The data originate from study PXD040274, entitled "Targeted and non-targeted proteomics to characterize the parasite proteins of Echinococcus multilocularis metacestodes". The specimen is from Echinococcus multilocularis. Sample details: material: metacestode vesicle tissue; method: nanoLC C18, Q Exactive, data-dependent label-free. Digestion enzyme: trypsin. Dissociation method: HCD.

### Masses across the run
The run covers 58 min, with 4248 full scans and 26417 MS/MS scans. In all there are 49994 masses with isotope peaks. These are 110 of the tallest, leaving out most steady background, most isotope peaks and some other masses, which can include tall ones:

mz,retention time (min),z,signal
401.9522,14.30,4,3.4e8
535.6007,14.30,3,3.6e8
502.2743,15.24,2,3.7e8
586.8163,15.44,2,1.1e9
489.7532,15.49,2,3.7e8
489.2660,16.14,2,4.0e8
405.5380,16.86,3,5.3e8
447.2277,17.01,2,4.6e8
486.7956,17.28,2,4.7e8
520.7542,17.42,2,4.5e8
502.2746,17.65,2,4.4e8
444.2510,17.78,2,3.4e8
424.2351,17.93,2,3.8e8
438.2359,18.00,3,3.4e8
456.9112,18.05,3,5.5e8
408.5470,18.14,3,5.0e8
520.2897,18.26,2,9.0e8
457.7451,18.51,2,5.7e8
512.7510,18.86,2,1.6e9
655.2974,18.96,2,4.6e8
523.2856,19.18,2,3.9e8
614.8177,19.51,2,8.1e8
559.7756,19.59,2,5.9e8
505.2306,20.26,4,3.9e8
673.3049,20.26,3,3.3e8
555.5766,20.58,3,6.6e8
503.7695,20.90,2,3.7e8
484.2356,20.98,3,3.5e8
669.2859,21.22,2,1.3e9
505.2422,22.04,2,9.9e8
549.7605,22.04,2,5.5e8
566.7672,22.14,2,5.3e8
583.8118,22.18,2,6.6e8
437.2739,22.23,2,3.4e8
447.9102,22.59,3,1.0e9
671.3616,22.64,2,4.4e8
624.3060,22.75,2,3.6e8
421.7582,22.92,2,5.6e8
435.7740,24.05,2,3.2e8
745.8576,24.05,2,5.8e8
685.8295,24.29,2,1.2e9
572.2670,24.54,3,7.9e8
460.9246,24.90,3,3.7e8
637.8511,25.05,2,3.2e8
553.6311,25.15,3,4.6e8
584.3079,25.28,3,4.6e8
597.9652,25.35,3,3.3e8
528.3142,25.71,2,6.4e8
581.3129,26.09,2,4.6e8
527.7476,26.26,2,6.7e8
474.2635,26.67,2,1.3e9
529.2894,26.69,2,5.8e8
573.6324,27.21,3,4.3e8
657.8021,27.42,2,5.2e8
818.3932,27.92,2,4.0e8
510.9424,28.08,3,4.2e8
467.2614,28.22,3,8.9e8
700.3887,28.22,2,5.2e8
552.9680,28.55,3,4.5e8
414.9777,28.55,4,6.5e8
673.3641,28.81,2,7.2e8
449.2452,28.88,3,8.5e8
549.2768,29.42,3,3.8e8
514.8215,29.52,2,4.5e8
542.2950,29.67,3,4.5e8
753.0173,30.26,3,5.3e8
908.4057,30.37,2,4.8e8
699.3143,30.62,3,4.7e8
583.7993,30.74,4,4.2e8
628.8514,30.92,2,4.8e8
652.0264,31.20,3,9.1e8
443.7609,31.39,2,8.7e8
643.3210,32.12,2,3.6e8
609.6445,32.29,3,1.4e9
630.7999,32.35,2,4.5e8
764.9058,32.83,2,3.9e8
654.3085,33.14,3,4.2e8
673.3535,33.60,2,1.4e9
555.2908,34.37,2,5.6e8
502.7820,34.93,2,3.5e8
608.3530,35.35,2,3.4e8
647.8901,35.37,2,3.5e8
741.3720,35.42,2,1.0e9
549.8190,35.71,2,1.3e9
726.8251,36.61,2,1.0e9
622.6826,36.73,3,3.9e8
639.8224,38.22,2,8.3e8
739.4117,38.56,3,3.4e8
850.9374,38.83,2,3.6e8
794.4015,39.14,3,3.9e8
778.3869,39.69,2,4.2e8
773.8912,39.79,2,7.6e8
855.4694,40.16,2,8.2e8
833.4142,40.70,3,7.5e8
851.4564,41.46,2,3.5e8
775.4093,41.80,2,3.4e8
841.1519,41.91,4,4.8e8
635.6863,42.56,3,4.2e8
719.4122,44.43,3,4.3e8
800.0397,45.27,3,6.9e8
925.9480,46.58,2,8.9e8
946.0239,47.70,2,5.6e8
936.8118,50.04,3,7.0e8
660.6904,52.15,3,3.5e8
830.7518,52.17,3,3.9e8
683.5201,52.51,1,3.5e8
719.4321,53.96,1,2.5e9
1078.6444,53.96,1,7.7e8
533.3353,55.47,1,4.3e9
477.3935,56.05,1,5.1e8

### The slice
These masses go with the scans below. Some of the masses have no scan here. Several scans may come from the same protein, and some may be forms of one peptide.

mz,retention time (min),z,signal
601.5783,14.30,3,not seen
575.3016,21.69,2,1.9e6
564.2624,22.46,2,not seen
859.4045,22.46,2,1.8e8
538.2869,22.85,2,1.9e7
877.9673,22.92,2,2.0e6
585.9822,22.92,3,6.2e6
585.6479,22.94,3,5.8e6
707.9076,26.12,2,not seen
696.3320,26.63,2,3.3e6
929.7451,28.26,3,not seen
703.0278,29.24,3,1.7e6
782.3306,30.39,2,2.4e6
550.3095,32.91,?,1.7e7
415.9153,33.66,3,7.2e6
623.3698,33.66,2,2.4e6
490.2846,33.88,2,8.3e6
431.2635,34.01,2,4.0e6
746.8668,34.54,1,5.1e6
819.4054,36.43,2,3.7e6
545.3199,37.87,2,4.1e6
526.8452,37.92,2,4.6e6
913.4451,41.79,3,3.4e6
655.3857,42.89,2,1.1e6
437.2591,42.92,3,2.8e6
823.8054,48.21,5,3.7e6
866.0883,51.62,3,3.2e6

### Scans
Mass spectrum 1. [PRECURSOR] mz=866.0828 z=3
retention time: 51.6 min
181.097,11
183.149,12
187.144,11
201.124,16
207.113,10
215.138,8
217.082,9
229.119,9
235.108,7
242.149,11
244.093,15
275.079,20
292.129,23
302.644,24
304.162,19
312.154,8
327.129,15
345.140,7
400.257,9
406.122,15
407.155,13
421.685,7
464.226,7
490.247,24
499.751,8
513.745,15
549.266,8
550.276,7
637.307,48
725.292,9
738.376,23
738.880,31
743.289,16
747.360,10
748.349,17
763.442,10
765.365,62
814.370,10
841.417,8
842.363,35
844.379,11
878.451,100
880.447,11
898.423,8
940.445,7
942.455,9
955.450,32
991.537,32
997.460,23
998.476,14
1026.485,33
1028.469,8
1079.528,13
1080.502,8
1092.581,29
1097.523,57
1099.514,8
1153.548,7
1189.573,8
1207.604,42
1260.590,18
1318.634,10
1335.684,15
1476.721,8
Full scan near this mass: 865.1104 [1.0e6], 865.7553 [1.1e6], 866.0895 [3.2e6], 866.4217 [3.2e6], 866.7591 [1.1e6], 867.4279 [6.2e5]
Matched peaks:
878.451  y6+
765.365  y5+
1097.523  b10+
637.307  y4+
1207.604  y9+
842.363  b7+
1026.485  b9+
955.450  b8+
991.537  y7+
1092.581  y8+
490.247  y3+
292.129  int. YQ
275.079  b2+
304.162  y2+
1260.590  b11+
748.349  y5-NH3+
201.124  int. LS
743.289  b6+
327.129  int. QDT-H2O
406.122  b3+
513.745  b9++
1335.684  y10+
244.093  int. QD
407.155  int. YQD
242.149  int. LQ
187.144  int. TL-CO
207.113  int. AY-CO
747.360  y5-H2O+
1318.634  y10-NH3+
814.370  a7+
217.082  int. DT
725.292  b6-H2O+
215.138  int. TL
549.266  b10++
1080.502  b10-NH3+
345.140  int. QDT
235.108  int. AY
421.685  b7++
Best candidate: C(cam)NMLSHVLAAYQDTLLQFWER picked at isotope +1
Reliability: medium, 75%
Not ruled out: C(cam)NMLSHVLAAYQ(deam)DTLLQFWER (very low, 15%)
The extra dalton could be deamidation or an isotope peak.
Protein: Islet cell autoantigen 1 (EmuJ_000262900, A0A087W2E5)

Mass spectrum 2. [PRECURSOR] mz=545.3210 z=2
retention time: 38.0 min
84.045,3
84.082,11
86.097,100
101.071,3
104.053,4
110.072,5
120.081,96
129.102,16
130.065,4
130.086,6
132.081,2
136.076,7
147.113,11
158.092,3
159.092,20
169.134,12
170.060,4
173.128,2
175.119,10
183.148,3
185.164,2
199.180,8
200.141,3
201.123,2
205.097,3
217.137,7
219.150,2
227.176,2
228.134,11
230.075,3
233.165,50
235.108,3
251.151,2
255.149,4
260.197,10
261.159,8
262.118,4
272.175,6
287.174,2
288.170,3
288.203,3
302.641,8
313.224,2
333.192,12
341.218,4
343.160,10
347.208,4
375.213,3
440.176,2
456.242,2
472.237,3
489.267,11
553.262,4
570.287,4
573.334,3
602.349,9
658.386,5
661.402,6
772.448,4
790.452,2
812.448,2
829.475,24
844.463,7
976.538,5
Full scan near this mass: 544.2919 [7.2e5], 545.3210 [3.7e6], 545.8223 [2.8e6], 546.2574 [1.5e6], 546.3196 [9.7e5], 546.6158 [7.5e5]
Matched peaks:
86.097  imm(L/I)
120.081  imm(F)
233.165  a2+
829.475  y8+
129.102  y1-H2O+
228.134  int. IN
147.113  y1+
489.267  y4+
84.082  imm(K-NH3)
260.197  y2+
343.160  int. IND
602.349  y5+
199.180  int. LI-CO
261.159  b2+
130.086  y1-NH3+
976.538  y9+
262.118  int. FGG
341.218  int. LIN
772.448  y7+
230.075  int. ND
205.097  int. FG
472.237  y4-NH3+
227.176  int. LI
456.242  int. LIND
812.448  y8-NH3+
Best candidate: LFGGLINDIK
Reliability: high, 99%
Protein: Anion exchange protein (EmuJ_000319700, A0A068XV00)

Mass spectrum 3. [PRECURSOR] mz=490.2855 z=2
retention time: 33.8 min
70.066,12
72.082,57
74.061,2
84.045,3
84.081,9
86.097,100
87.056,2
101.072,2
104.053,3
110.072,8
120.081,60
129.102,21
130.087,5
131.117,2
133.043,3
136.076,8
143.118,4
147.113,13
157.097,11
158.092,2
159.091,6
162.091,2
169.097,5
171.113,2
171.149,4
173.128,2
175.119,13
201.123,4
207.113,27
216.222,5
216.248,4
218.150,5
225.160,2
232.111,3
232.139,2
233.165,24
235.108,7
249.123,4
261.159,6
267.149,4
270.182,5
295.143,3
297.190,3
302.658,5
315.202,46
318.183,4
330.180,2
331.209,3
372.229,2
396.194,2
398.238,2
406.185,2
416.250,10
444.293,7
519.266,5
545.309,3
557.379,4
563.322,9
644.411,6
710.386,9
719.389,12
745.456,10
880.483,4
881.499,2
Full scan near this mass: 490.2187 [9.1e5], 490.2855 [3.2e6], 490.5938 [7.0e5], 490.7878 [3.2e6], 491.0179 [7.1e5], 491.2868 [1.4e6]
Matched peaks:
86.097  imm(L/I)
120.081  imm(F)
72.082  imm(V)
315.202  y3+
233.165  int. LF-CO
129.102  a2+
147.113  y1+
70.066  imm(P)
157.097  b2+
416.250  y4+
710.386  y6+
563.322  y5+
84.081  imm(K-NH3)
261.159  int. LF
218.150  y2+
270.182  b3+
130.087  y1-NH3+
169.097  int. PA
143.118  int. GL-CO
201.123  y2-NH3+
249.123  int. FT
267.149  int. FF-CO
318.183  int. GLF
295.143  int. FF
297.190  y3-H2O+
545.309  y5-H2O+
398.238  y4-H2O+
74.061  imm(T)
171.113  int. GL
396.194  int. FFT
Best candidate: VGLFFTPAK
Reliability: high, 99%
Protein: Anion exchange protein (EmuJ_000319700, A0A068XV00)

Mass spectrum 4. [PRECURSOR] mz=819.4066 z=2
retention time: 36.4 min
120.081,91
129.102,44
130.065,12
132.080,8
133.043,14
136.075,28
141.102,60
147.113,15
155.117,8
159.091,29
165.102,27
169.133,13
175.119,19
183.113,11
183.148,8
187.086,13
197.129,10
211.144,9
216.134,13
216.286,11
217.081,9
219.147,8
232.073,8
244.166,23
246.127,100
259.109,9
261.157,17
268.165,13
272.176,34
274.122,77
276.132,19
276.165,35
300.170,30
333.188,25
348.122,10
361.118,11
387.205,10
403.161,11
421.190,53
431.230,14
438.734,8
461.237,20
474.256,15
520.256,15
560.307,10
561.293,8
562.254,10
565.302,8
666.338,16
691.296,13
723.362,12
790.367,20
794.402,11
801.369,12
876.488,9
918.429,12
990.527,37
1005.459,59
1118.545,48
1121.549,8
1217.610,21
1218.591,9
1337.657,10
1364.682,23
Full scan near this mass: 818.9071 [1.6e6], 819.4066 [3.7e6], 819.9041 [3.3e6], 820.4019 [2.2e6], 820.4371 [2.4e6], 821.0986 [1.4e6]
Matched peaks:
246.127  a2+
120.081  imm(F)
274.122  b2+
1005.459  y9+
421.190  b3+
1118.545  y10+
333.188  y3+
1364.682  y12+
1217.610  y11+
790.367  y7+
175.119  y1+
261.157  int. IF
520.256  b4+
133.043  a1+
691.296  y6+
918.429  y8+
562.254  y5+
217.081  int. DT
Best candidate: C(cam)IFVLSQVENDTGR
Reliability: fairly high, 90%
Protein: Islet cell autoantigen 1 (EmuJ_000262900, A0A087W2E5)

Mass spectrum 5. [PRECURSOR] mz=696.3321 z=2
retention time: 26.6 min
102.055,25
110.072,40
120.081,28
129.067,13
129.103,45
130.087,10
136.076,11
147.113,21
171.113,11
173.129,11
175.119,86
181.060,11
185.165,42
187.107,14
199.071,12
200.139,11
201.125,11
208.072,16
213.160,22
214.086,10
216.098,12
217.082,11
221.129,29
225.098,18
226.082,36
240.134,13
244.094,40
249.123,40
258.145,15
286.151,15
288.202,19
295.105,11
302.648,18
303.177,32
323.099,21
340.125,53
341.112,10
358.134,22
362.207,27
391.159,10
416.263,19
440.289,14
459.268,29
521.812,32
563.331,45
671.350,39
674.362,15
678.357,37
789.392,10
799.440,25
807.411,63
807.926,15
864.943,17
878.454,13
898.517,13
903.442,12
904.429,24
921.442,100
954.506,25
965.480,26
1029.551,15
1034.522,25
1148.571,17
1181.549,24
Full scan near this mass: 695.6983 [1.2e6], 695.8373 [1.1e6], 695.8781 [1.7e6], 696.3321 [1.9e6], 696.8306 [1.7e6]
Matched peaks:
921.442  y7+
175.119  y1+
340.125  b3-H2O+
563.331  y4+
244.094  b2+
678.357  y5+
226.082  b2-H2O+
303.177  y2+
120.081  imm(F)
1034.522  y8+
102.055  a1+
358.134  b3+
416.263  y3+
1148.571  y9+
286.151  y2-NH3+
216.098  a2+
903.442  y7-H2O+
789.392  y6-H2O+
341.112  b3-NH3+
Best candidate: ENNLNEDFIQR
Reliability: high, 99%
Protein: Tegumental antigen (EmuJ_001193900, A0A068XYS2)

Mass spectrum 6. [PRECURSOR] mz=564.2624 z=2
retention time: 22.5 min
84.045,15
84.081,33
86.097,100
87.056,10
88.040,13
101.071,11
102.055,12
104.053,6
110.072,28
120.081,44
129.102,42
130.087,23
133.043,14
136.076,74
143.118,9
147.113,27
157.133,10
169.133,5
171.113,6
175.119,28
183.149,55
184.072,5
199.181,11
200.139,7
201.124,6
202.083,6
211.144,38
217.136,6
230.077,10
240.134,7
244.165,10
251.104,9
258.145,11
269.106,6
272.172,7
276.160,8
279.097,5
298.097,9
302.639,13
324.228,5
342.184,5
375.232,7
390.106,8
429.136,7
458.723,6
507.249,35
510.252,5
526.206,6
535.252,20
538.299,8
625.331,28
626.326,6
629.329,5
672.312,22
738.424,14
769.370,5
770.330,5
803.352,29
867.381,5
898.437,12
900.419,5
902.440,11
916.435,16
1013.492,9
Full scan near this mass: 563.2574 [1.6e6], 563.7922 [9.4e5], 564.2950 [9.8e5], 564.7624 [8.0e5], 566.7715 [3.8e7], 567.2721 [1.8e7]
Matched peaks:
86.097  imm(L/I)
136.076  imm(Y)
507.249  y8++
175.119  y1+
625.331  y5+
738.424  y6+
133.043  imm(C(cam))
88.040  imm(D)
898.437  y7+
230.077  b2+
87.056  a1+
1013.492  y8+
538.299  y4+
390.106  b3+
375.232  y3+
202.083  a2+
Best candidate: NDC(cam)LSYVTR
Reliability: high, 99%
Protein: HECT-type E3 ubiquitin transferase (EmuJ_000717600, A0A068YBQ1)
Likely interfering peptide: LPLMHC(cam)VEK/2 at m/z 563.79, with y1+ 147.113, b2+ 211.144, b3+ 324.228, y4+ 535.252, y5+ 672.312, y6+ 803.352, y7+ 916.435

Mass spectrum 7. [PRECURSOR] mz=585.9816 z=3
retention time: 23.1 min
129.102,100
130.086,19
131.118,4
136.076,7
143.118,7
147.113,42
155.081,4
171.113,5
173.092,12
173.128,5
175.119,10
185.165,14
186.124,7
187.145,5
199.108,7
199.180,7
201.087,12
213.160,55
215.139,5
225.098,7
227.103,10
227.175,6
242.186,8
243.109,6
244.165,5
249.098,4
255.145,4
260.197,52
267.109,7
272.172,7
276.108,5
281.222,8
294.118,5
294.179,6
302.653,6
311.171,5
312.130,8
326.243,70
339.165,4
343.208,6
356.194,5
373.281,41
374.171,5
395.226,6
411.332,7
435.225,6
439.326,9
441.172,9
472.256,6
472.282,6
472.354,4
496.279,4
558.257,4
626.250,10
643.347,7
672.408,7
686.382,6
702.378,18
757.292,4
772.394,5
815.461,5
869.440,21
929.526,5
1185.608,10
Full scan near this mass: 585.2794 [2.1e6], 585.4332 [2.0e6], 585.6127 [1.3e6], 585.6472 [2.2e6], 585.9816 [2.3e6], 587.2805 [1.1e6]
Matched peaks:
173.092  a2+
201.087  b2+
175.119  y1+
1185.608  y11+
272.172  y2+
472.256  y4+
343.208  y3+
686.382  y6+
255.145  y2-NH3+
Best candidate: AELAGKPTETATLEAPR picked at isotope +1
Reliability: medium, 75%
Not ruled out: other (very low, 25%)
Protein: Actin bining FH2 domain containing protein 3 (EmuJ_000493600, A0A068XYY2), if the peptide is right

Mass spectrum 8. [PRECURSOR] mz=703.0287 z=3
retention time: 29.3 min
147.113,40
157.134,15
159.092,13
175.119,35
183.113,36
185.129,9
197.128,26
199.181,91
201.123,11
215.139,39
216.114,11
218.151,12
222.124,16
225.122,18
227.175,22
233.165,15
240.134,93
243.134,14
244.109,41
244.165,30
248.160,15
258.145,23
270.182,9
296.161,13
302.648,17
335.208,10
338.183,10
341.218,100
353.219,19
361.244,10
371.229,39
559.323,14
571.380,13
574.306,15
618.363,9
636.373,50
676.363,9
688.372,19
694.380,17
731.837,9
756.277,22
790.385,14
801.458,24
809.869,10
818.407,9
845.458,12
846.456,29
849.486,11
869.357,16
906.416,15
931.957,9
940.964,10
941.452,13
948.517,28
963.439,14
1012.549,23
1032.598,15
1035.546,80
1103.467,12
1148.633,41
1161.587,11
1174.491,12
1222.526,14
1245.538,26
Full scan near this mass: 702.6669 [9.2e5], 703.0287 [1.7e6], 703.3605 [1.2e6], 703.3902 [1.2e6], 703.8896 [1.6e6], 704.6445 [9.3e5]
Matched peaks:
341.218  y3+
240.134  int. AAP
199.181  a2+
636.373  y6+
147.113  y1+
244.165  y2+
1012.549  y10+
227.175  b2+
296.161  int. PPT
849.486  y9+
940.964  y18++
618.363  y6-H2O+
931.957  y18-H2O++
Best candidate: IITDDATDHIYAAAPPTPPK
Reliability: fairly high, 90%
Protein: HECT-type E3 ubiquitin transferase (EmuJ_000717600, A0A068YBQ1)

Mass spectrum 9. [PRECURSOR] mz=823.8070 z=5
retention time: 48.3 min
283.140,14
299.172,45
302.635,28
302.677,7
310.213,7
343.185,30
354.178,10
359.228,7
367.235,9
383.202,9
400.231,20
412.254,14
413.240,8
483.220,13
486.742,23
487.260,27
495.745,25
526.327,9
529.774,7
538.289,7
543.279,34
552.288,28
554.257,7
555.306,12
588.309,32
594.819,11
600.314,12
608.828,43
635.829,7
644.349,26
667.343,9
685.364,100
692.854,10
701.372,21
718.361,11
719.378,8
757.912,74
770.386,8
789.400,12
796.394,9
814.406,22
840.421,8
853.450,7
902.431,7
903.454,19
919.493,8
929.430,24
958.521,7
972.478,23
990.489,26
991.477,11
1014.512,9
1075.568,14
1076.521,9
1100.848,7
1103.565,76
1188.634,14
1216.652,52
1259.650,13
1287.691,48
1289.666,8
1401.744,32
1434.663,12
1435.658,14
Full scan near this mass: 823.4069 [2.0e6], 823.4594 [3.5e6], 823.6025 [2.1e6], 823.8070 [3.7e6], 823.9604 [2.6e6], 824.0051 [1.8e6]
Matched peaks:
685.364  y6+
588.309  y5+
343.185  y6++
487.260  y4+
929.430  y8+
814.406  y7+
400.231  y3+
283.140  b3+
1435.658  y12+ M+1
483.220  b5+
1434.663  y12+
991.477  b19-H2O++
354.178  b4+
383.202  y3-NH3+
796.394  y7-H2O+
554.257  b6+
Best candidate: APNAEASKPSEDADFLKDILSLGAHTPNFFDEPTSPQR picked at isotope +2
Reliability: fairly high, 85%
Not ruled out: other (very low, 15%)
Protein: Islet cell autoantigen 1 (EmuJ_000262900, A0A087W2E5)

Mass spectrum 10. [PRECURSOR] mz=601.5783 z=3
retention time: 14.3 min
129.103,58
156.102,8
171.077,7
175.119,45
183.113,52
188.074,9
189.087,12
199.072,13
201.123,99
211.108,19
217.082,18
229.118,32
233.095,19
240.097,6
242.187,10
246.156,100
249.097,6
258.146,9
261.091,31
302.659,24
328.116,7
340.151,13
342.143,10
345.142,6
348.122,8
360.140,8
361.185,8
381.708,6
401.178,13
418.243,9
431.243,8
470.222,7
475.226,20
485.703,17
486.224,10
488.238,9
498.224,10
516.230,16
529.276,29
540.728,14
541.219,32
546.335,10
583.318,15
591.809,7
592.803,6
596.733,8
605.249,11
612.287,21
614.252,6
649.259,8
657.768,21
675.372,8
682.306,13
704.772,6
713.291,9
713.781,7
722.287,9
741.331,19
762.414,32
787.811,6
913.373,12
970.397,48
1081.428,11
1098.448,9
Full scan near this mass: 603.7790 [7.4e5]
Matched peaks:
246.156  y2+
201.123  a2+
970.397  y9+
175.119  y1+
541.219  y10-NH3++
229.118  b2+
261.091  int. ME
612.287  y5+
657.768  y12++
475.226  y4+
741.331  y6+
233.095  int. ME-CO
211.108  b2-H2O+
217.082  int. ES
485.703  y9++
540.728  y10-H2O++
199.072  int. ES-H2O
189.087  int. ES-CO
913.373  y8+
605.249  y11-H2O++
1081.428  y10-NH3+
342.143  b3-H2O+
1098.448  y10+
713.291  y13-H2O++
722.287  y13++
348.122  int. MES
649.259  y12-NH3++
361.185  y3+
713.781  y13-NH3++
614.252  y11++
787.811  y14++
345.142  int. SEQ
Best candidate: EVMESEQGGDEHNDAR
Reliability: high, 99%
Protein: Islet cell autoantigen 1 (EmuJ_000262900, A0A087W2E5)

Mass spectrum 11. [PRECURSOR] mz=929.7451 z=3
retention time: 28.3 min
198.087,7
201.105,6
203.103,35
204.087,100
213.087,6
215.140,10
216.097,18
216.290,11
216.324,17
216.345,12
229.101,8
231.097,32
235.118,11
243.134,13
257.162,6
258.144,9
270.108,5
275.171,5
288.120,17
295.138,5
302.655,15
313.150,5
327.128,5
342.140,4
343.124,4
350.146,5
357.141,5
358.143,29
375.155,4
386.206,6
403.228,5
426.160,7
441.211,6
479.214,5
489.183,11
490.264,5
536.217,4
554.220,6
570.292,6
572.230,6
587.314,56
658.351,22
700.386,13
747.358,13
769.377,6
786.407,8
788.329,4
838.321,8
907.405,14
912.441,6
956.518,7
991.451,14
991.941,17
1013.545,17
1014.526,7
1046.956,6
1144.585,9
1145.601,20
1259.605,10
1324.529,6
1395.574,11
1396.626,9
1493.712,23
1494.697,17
Matched peaks:
587.314  y5+
203.103  a2+
231.097  b2+
358.143  int. PME
1493.712  y14+
658.351  y6+
216.097  int. SQ
1013.545  y10+
288.120  b3+
991.451  y18++
747.358  y14++
489.183  int. PMEM
235.118  int. PH
1259.605  y12+
1144.585  y11+
258.144  y2-NH3+
786.407  y7+
229.101  int. PM
198.087  int. SQ-H2O
956.518  y9+
1046.956  y19-NH3++
201.105  int. PM-CO
386.206  y3-NH3+
570.292  y5-NH3+
769.377  y7-NH3+
441.211  int. QSQP
257.162  y2-H2O+
213.087  b2-H2O+
572.230  b6-H2O+
295.138  int. SQP-H2O
275.171  y2+
270.108  b3-H2O+
350.146  int. PHD
357.141  b4-H2O+
313.150  int. SQP
490.264  y4+
403.228  y3+
375.155  b4+
Best candidate: TEGSSQSQPMEMPHDMGGLQAPSQQK picked at isotope +1
Reliability: high, 99%
Protein: Islet cell autoantigen 1 (EmuJ_000262900, A0A087W2E5)

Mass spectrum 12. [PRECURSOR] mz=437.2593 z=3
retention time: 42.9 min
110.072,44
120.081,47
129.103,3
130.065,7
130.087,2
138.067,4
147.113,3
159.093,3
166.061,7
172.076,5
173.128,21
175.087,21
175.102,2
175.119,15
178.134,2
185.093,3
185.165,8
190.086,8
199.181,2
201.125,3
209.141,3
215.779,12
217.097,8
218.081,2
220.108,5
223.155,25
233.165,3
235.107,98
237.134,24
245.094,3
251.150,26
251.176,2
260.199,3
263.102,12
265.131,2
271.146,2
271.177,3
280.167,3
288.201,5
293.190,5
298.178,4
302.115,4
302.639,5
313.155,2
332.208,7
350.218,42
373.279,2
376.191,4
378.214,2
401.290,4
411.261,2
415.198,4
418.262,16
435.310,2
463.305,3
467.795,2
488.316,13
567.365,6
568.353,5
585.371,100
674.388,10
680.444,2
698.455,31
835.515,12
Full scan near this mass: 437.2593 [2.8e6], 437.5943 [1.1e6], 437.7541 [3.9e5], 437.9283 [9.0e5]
Matched peaks:
585.371  y5+
235.107  a2+
120.081  imm(F)
110.072  imm(H)
350.218  int. LVH
698.455  y6+
251.150  int. HL
223.155  int. HL-CO
237.134  int. VH
173.128  int. SI-CO
418.262  y7++
175.119  y1+
488.316  y4+
263.102  b2+
835.515  y7+
567.365  y5-H2O+
293.190  y5++
288.201  y2+
401.290  y3+
298.178  int. LPS
209.141  int. VH-CO
271.177  y2-NH3+
280.167  int. LPS-H2O
201.125  int. SI
245.094  b2-H2O+
185.093  int. PS
463.305  int. LVHL
680.444  y6-H2O+
411.261  int. LPSI
467.795  y8++
Best candidate: DFLVHLPSILR
Reliability: high, 99%
Protein: HECT-type E3 ubiquitin transferase (EmuJ_000717600, A0A068YBQ1)

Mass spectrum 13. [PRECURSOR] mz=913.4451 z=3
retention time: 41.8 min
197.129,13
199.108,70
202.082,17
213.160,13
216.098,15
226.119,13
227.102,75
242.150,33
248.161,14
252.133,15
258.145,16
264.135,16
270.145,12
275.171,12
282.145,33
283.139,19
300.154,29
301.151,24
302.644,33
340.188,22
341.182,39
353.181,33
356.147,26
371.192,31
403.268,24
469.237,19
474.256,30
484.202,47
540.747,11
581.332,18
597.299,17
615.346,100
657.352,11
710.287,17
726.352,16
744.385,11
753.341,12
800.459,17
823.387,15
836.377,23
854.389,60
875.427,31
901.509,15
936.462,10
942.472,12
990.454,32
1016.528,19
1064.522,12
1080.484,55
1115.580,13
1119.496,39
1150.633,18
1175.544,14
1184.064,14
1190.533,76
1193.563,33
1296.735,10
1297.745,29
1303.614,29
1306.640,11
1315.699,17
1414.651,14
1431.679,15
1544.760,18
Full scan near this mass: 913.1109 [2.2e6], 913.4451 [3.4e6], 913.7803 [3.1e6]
Matched peaks:
615.346  y5+
1190.533  y10+
227.102  int. PE
199.108  b2+
854.389  b8+
1080.484  b10+
484.202  int. PEEQ
341.182  int. PDK
1119.496  y9+
353.181  b4-H2O+
1193.563  b11+
282.145  b3-H2O+
242.150  int. LQ
990.454  y8+
875.427  y7+
371.192  b4+
1303.614  y11+
300.154  b3+
356.147  int. PEE
403.268  y3+
836.377  b8-H2O+
340.188  int. PEI
469.237  int. PDKQ
1544.760  y13+
258.145  y2-NH3+
1431.679  y12+
252.133  int. PTA-H2O
1414.651  y12-NH3+
1175.544  b11-H2O+
1184.064  y20++
226.119  int. QP
942.472  y16++
275.171  y2+
270.145  int. PTA
1306.640  b12+
744.385  y6+
Best candidate: TPTAPEEQPEILQIAEDMEPDKQK picked at isotope +1
Reliability: high, 99%
Protein: Tegumental antigen (EmuJ_001193900, A0A068XYS2)

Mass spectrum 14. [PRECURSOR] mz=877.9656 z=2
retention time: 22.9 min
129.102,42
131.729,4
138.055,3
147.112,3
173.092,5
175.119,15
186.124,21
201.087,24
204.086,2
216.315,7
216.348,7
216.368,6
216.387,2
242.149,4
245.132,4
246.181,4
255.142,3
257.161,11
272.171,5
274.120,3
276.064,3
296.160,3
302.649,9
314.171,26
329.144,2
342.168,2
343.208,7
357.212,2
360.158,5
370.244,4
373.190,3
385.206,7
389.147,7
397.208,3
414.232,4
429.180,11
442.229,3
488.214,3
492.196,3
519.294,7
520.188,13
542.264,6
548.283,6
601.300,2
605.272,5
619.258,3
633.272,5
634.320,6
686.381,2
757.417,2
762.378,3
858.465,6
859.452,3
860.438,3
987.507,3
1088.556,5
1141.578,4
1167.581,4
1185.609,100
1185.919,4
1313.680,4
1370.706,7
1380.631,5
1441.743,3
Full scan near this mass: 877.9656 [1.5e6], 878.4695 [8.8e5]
Matched peaks:
1185.609  y11+
314.171  b3+
201.087  b2+
186.124  int. GK
175.119  y1+
257.161  int. AGK
343.208  y3+
385.206  b4+
858.465  y8+
1088.556  y10+
272.171  y2+
173.092  a2+
370.244  int. LAGK
242.149  int. LAG
414.232  a5+
442.229  b5+
296.160  b3-H2O+
987.507  y9+
255.142  y2-NH3+
757.417  y7+
357.212  a4+
686.381  y6+
Best candidate: AELAGKPTETATLEAPR
Reliability: high, 99%
Protein: Actin bining FH2 domain containing protein 3 (EmuJ_000493600, A0A068XYY2)

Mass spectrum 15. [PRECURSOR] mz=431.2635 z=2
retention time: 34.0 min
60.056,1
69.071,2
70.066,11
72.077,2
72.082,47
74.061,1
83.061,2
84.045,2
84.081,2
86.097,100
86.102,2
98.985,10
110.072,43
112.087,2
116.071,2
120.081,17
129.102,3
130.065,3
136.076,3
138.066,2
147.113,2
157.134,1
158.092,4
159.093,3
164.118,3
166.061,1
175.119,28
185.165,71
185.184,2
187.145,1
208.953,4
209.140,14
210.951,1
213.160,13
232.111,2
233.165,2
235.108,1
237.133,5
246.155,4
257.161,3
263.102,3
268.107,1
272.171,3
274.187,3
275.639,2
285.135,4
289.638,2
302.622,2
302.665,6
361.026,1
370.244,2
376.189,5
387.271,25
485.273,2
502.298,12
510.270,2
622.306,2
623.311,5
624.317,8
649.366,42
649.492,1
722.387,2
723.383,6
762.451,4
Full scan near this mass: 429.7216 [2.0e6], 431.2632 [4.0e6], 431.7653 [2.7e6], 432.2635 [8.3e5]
Matched peaks:
86.097  imm(L/I)
185.165  a2+
72.082  imm(V)
649.366  y5+
175.119  y1+
387.271  y3+
120.081  imm(F)
213.160  b2+
502.298  y4+
376.189  int. IFD
762.451  y6+
158.092  y1-NH3+
257.161  y2-NH3+
263.102  int. FD
274.187  y2+
112.087  imm(R-NH3)
485.273  y4-NH3+
370.244  y3-NH3+
235.108  int. FD-CO
Best candidate: VIFDLVR
Reliability: high, 99%
Protein: Tegumental antigen (EmuJ_001193900, A0A068XYS2)

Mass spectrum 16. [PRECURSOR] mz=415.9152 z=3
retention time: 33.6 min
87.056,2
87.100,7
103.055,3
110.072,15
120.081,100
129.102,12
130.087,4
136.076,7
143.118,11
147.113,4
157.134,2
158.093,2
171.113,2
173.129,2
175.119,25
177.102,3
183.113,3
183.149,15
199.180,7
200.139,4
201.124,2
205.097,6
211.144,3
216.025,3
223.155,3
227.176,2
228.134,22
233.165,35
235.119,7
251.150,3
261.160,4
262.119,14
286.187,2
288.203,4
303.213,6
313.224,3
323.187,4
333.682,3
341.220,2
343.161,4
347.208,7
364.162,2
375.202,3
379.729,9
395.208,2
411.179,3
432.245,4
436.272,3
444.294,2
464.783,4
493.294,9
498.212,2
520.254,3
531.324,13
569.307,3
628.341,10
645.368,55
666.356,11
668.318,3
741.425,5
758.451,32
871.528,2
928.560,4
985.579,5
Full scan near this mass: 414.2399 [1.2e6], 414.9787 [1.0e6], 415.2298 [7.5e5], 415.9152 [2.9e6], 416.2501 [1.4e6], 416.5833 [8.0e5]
Compared with scan 2, this peptide measures about 156.10 Da heavier. The peaks in common include scan 2's b2+. Shifted by that mass: scan 2's y1+ to 303.213 (y2+ here), y4+ to 645.368 (y5+ here), y5+ to 758.451 (y6+ here), y7+ to 928.560 (y8+ here), y8+ to 985.579 (y9+ here).
Matched peaks:
120.081  imm(F)
645.368  y5+
233.165  a2+
758.451  y6+
175.119  y1+
228.134  int. IN
262.119  int. FGG
531.324  y4+
143.118  int. GL-CO
628.341  y5-NH3+
379.729  y6++
493.294  y9++
347.208  a4+
199.180  int. LI-CO
303.213  y2+
205.097  int. FG
985.579  y9+
741.425  y6-NH3+
323.187  y5++
261.160  b2+
343.161  int. IND
464.783  y8++
928.560  y8+
200.139  y3-NH3++
375.202  b4+
177.102  int. FG-CO
436.272  y7++
171.113  int. GL
286.187  y2-NH3+
341.220  int. LIN
158.093  y1-NH3+
227.176  int. LI
871.528  y7+
87.056  imm(N)
Best candidate: LFGGLINDIKR
Reliability: high, 99%
Protein: Anion exchange protein (EmuJ_000319700, A0A068XV00)

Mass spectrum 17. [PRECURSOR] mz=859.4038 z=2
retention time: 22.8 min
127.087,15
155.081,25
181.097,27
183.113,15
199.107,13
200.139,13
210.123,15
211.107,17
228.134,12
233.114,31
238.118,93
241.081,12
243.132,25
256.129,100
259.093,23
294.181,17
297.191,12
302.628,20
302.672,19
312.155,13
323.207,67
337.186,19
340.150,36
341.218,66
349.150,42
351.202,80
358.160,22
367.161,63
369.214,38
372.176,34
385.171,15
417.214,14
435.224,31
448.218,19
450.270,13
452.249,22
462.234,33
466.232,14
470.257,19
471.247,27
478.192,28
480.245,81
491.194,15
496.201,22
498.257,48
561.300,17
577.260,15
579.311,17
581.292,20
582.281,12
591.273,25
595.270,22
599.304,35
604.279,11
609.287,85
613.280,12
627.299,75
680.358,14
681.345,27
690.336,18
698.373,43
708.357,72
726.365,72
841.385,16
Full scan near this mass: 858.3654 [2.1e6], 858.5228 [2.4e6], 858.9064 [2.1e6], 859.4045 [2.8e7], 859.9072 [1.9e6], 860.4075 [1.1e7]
Matched peaks:
340.150  b3-NH3+
435.224  y8-H2O++
211.107  b2-NH3+
210.123  b2-H2O+
200.139  a2+
228.134  b2+
Best candidate: QVEETNEVNDGDIVR picked at isotope +1
Reliability: very low, 25%
Not ruled out: other (medium, 75%)
Protein: Tegumental antigen (EmuJ_001193900, A0A068XYS2), if the peptide is right

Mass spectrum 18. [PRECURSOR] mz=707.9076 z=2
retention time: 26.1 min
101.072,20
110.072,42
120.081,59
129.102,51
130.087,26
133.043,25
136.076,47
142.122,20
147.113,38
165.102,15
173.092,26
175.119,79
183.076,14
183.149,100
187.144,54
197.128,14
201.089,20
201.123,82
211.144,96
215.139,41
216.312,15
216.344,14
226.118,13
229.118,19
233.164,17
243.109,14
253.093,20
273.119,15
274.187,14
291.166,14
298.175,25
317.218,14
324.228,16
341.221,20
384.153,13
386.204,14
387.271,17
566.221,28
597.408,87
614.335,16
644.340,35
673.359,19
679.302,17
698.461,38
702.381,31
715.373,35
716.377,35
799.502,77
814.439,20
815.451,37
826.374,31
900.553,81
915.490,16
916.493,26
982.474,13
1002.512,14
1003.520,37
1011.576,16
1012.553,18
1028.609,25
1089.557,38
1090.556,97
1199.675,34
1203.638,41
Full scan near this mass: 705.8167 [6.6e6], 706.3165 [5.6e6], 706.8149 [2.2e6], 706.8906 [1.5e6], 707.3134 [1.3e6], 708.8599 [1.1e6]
Matched peaks:
597.408  y5+
900.553  y8+
175.119  y1+
799.502  y7+
187.144  a2+
215.139  b2+
698.461  y6+
1199.675  y11+
1028.609  y9+
341.221  y6-NH3++
101.072  imm(Q)
387.271  y3+
324.228  int. PIL
1011.576  y9-NH3+
273.119  int. TGN
274.187  y2+
197.128  b2-H2O+
386.204  b4+
Best candidate: ITGNQTTTPILVR picked at isotope +1
Reliability: high, 99%
Protein: HECT-type E3 ubiquitin transferase (EmuJ_000717600, A0A068YBQ1)

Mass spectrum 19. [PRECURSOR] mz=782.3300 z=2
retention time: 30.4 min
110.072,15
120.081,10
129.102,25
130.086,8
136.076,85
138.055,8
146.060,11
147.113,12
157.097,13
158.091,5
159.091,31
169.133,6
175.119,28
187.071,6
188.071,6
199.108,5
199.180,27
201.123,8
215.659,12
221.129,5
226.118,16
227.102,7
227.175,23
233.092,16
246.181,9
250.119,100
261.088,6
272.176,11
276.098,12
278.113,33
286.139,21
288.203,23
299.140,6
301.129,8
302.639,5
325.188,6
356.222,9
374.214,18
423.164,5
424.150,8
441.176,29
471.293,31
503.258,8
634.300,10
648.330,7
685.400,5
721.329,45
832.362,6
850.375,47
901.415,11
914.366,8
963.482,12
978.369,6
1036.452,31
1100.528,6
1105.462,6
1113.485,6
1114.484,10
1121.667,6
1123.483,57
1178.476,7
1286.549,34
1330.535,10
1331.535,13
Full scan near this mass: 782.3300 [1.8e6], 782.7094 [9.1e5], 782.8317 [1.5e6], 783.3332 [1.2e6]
Matched peaks:
250.119  a2+
136.076  imm(Y)
1123.483  y9+
850.375  y7+
721.329  y6+
1286.549  y10+
278.113  b2+
159.091  imm(W)
1036.452  y8+
441.176  b3+
175.119  y1+
374.214  y3+
634.300  y5+
503.258  y4+
424.150  b3-NH3+
1105.462  y9-H2O+
261.088  b2-NH3+
832.362  y7-H2O+
423.164  b3-H2O+
158.091  y1-NH3+
Best candidate: NYYSWESMEAQR
Reliability: high, 99%
Protein: Anion exchange protein (EmuJ_000319700, A0A068XV00)

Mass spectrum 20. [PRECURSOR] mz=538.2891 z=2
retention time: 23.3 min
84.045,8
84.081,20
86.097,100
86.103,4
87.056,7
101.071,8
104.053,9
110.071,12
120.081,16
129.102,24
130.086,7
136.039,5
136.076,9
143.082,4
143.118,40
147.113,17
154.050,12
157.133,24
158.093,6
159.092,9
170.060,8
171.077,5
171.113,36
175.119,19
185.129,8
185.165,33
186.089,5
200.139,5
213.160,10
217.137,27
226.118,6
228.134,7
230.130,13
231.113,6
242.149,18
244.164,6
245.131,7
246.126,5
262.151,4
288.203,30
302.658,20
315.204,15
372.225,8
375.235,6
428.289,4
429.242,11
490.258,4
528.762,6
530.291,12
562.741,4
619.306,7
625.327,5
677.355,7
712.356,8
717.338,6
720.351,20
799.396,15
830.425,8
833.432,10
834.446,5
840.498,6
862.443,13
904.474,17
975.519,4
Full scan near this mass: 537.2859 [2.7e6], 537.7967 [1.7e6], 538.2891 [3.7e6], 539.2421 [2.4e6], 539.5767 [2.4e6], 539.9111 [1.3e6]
Matched peaks:
86.097  imm(L/I)
157.133  a2+
175.119  y1+
242.149  b3+
530.291  y5-NH3+
830.425  b9+
185.129  b2+
717.338  b8+
158.093  y1-NH3+
Best candidate: AIGDTASTIAR
Reliability: very low, 35%
Not ruled out: other (medium, 65%)
Protein: Islet cell autoantigen 1 (EmuJ_000262900, A0A087W2E5), if the peptide is right

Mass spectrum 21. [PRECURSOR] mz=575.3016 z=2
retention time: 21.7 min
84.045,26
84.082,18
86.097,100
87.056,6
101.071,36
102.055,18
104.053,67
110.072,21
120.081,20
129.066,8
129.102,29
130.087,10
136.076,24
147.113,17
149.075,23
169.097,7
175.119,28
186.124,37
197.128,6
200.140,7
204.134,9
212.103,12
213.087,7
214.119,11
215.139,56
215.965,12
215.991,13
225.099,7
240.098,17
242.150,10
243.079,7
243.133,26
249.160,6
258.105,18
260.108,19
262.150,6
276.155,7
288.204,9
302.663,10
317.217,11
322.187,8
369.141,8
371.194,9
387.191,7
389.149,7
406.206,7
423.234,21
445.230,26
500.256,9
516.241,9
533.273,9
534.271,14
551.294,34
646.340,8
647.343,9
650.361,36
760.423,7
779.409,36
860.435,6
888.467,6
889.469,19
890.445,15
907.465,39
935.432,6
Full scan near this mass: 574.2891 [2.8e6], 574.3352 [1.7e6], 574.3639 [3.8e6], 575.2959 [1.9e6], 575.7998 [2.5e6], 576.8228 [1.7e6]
Matched peaks:
86.097  imm(L/I)
215.139  a2+
907.465  y7+
650.361  y5+
101.071  imm(Q)
779.409  y6+
551.294  y4+
175.119  y1+
445.230  y7-H2O++
84.045  imm(E-H2O)
243.133  b2+
423.234  y3+
120.081  imm(F)
889.469  y7-H2O+
102.055  imm(E)
890.445  y7-NH3+
534.271  y4-NH3+
533.273  y4-H2O+
371.194  b3+
322.187  y2+
406.206  y3-NH3+
276.155  y4++
Best candidate: LEQEVQTFR
Reliability: high, 99%
Protein: Islet cell autoantigen 1 (EmuJ_000262900, A0A087W2E5)

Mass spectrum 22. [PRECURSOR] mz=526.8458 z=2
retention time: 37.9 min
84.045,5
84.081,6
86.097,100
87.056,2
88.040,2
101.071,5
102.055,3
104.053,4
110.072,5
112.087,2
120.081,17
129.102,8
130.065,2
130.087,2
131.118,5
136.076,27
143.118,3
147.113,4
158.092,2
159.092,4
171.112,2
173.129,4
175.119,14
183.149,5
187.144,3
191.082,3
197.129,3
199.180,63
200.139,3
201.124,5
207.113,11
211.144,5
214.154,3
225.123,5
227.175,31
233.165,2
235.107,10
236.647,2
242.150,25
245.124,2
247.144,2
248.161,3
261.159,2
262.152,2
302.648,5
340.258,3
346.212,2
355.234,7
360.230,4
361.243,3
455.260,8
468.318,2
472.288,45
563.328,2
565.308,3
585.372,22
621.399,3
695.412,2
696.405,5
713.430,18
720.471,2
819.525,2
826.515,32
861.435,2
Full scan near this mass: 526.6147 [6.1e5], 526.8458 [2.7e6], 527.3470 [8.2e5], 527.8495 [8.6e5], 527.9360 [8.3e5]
Matched peaks:
86.097  imm(L/I)
199.180  a2+
472.288  y4+
826.515  y7+
227.175  b2+
242.150  int. LQ
585.372  y5+
713.430  y6+
175.119  y1+
455.260  y4-NH3+
355.234  int. ILQ
201.124  int. LS
101.071  imm(Q)
696.405  y6-NH3+
183.149  int. IP-CO
211.144  int. IP
84.045  imm(Q-NH3)
173.129  int. LS-CO
340.258  b3+
214.154  int. LQ-CO
236.647  y4++
468.318  b4+
245.124  y2-NH3+
262.152  y2+
158.092  y1-NH3+
112.087  imm(R-NH3)
Best candidate: LILQIPLSR
Reliability: high, 99%
Protein: Islet cell autoantigen 1 (EmuJ_000262900, A0A087W2E5)

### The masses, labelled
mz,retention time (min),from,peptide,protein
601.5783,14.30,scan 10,EVMESEQGGDEHNDAR,Islet cell autoantigen 1 (A0A087W2E5)
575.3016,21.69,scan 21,LEQEVQTFR,Islet cell autoantigen 1 (A0A087W2E5)
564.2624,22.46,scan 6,NDC(cam)LSYVTR,HECT-type E3 ubiquitin transferase (A0A068YBQ1)
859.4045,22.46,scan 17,QVEETNEVNDGDIVR picked at isotope +1 (only a guess),"Tegumental antigen (A0A068XYS2), if the peptide is right"
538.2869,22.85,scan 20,AIGDTASTIAR (only a guess),"Islet cell autoantigen 1 (A0A087W2E5), if the peptide is right"
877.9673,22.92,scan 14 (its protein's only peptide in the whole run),AELAGKPTETATLEAPR,Actin bining FH2 domain containing protein 3 (A0A068XYY2) (rests on one peptide)
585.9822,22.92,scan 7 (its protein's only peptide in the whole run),AELAGKPTETATLEAPR picked at isotope +1 (uncertain),"Actin bining FH2 domain containing protein 3 (A0A068XYY2), if the peptide is right (rests on one peptide)"
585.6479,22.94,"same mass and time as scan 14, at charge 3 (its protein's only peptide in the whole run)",AELAGKPTETATLEAPR,Actin bining FH2 domain containing protein 3 (A0A068XYY2) (rests on one peptide)
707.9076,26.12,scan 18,ITGNQTTTPILVR picked at isotope +1,HECT-type E3 ubiquitin transferase (A0A068YBQ1)
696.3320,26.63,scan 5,ENNLNEDFIQR,Tegumental antigen (A0A068XYS2)
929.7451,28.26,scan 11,TEGSSQSQPMEMPHDMGGLQAPSQQK picked at isotope +1,Islet cell autoantigen 1 (A0A087W2E5)
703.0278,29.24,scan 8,IITDDATDHIYAAAPPTPPK,HECT-type E3 ubiquitin transferase (A0A068YBQ1)
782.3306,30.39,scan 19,NYYSWESMEAQR,Anion exchange protein (A0A068XV00)
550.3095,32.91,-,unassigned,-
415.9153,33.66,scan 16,LFGGLINDIKR,Anion exchange protein (A0A068XV00)
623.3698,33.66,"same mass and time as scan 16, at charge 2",LFGGLINDIKR,Anion exchange protein (A0A068XV00)
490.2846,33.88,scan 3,VGLFFTPAK,Anion exchange protein (A0A068XV00)
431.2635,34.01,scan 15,VIFDLVR,Tegumental antigen (A0A068XYS2)
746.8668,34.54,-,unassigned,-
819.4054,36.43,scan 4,C(cam)IFVLSQVENDTGR,Islet cell autoantigen 1 (A0A087W2E5)
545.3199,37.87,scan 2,LFGGLINDIK,Anion exchange protein (A0A068XV00)
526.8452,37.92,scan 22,LILQIPLSR,Islet cell autoantigen 1 (A0A087W2E5)
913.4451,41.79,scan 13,TPTAPEEQPEILQIAEDMEPDKQK picked at isotope +1,Tegumental antigen (A0A068XYS2)
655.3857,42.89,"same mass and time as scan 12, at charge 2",DFLVHLPSILR,HECT-type E3 ubiquitin transferase (A0A068YBQ1)
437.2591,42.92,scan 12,DFLVHLPSILR,HECT-type E3 ubiquitin transferase (A0A068YBQ1)
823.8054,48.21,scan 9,APNAEASKPSEDADFLKDILSLGAHTPNFFDEPTSPQR picked at isotope +2,Islet cell autoantigen 1 (A0A087W2E5)
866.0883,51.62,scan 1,C(cam)NMLSHVLAAYQDTLLQFWER picked at isotope +1 (uncertain),Islet cell autoantigen 1 (A0A087W2E5)

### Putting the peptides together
- Scans 1, 4, 9, 10, 11, 21 and 22: 7 peptides of Islet cell autoantigen 1 (EmuJ_000262900, A0A087W2E5). These scans cover residues 79-92, 124-141, 220-240, 305-320, 388-425 and 455-480 of its 530 residues. Scan 20 may belong here too.
- Scans 2, 3, 16 and 19: 4 peptides of Anion exchange protein (EmuJ_000319700, A0A068XV00). These scans cover residues 297-307, 536-547 and 805-813 of its 1090 residues.
- Scans 5, 13 and 15: 3 peptides of Tegumental antigen (EmuJ_001193900, A0A068XYS2). These scans cover residues 31-41 and 80-110 of its 177 residues. Scan 17 may belong here too.
- Scans 6, 8, 12 and 18: 4 peptides of HECT-type E3 ubiquitin transferase (EmuJ_000717600, A0A068YBQ1). These scans cover residues 426-434, 591-601, 1527-1546 and 2598-2610 of its 4226 residues.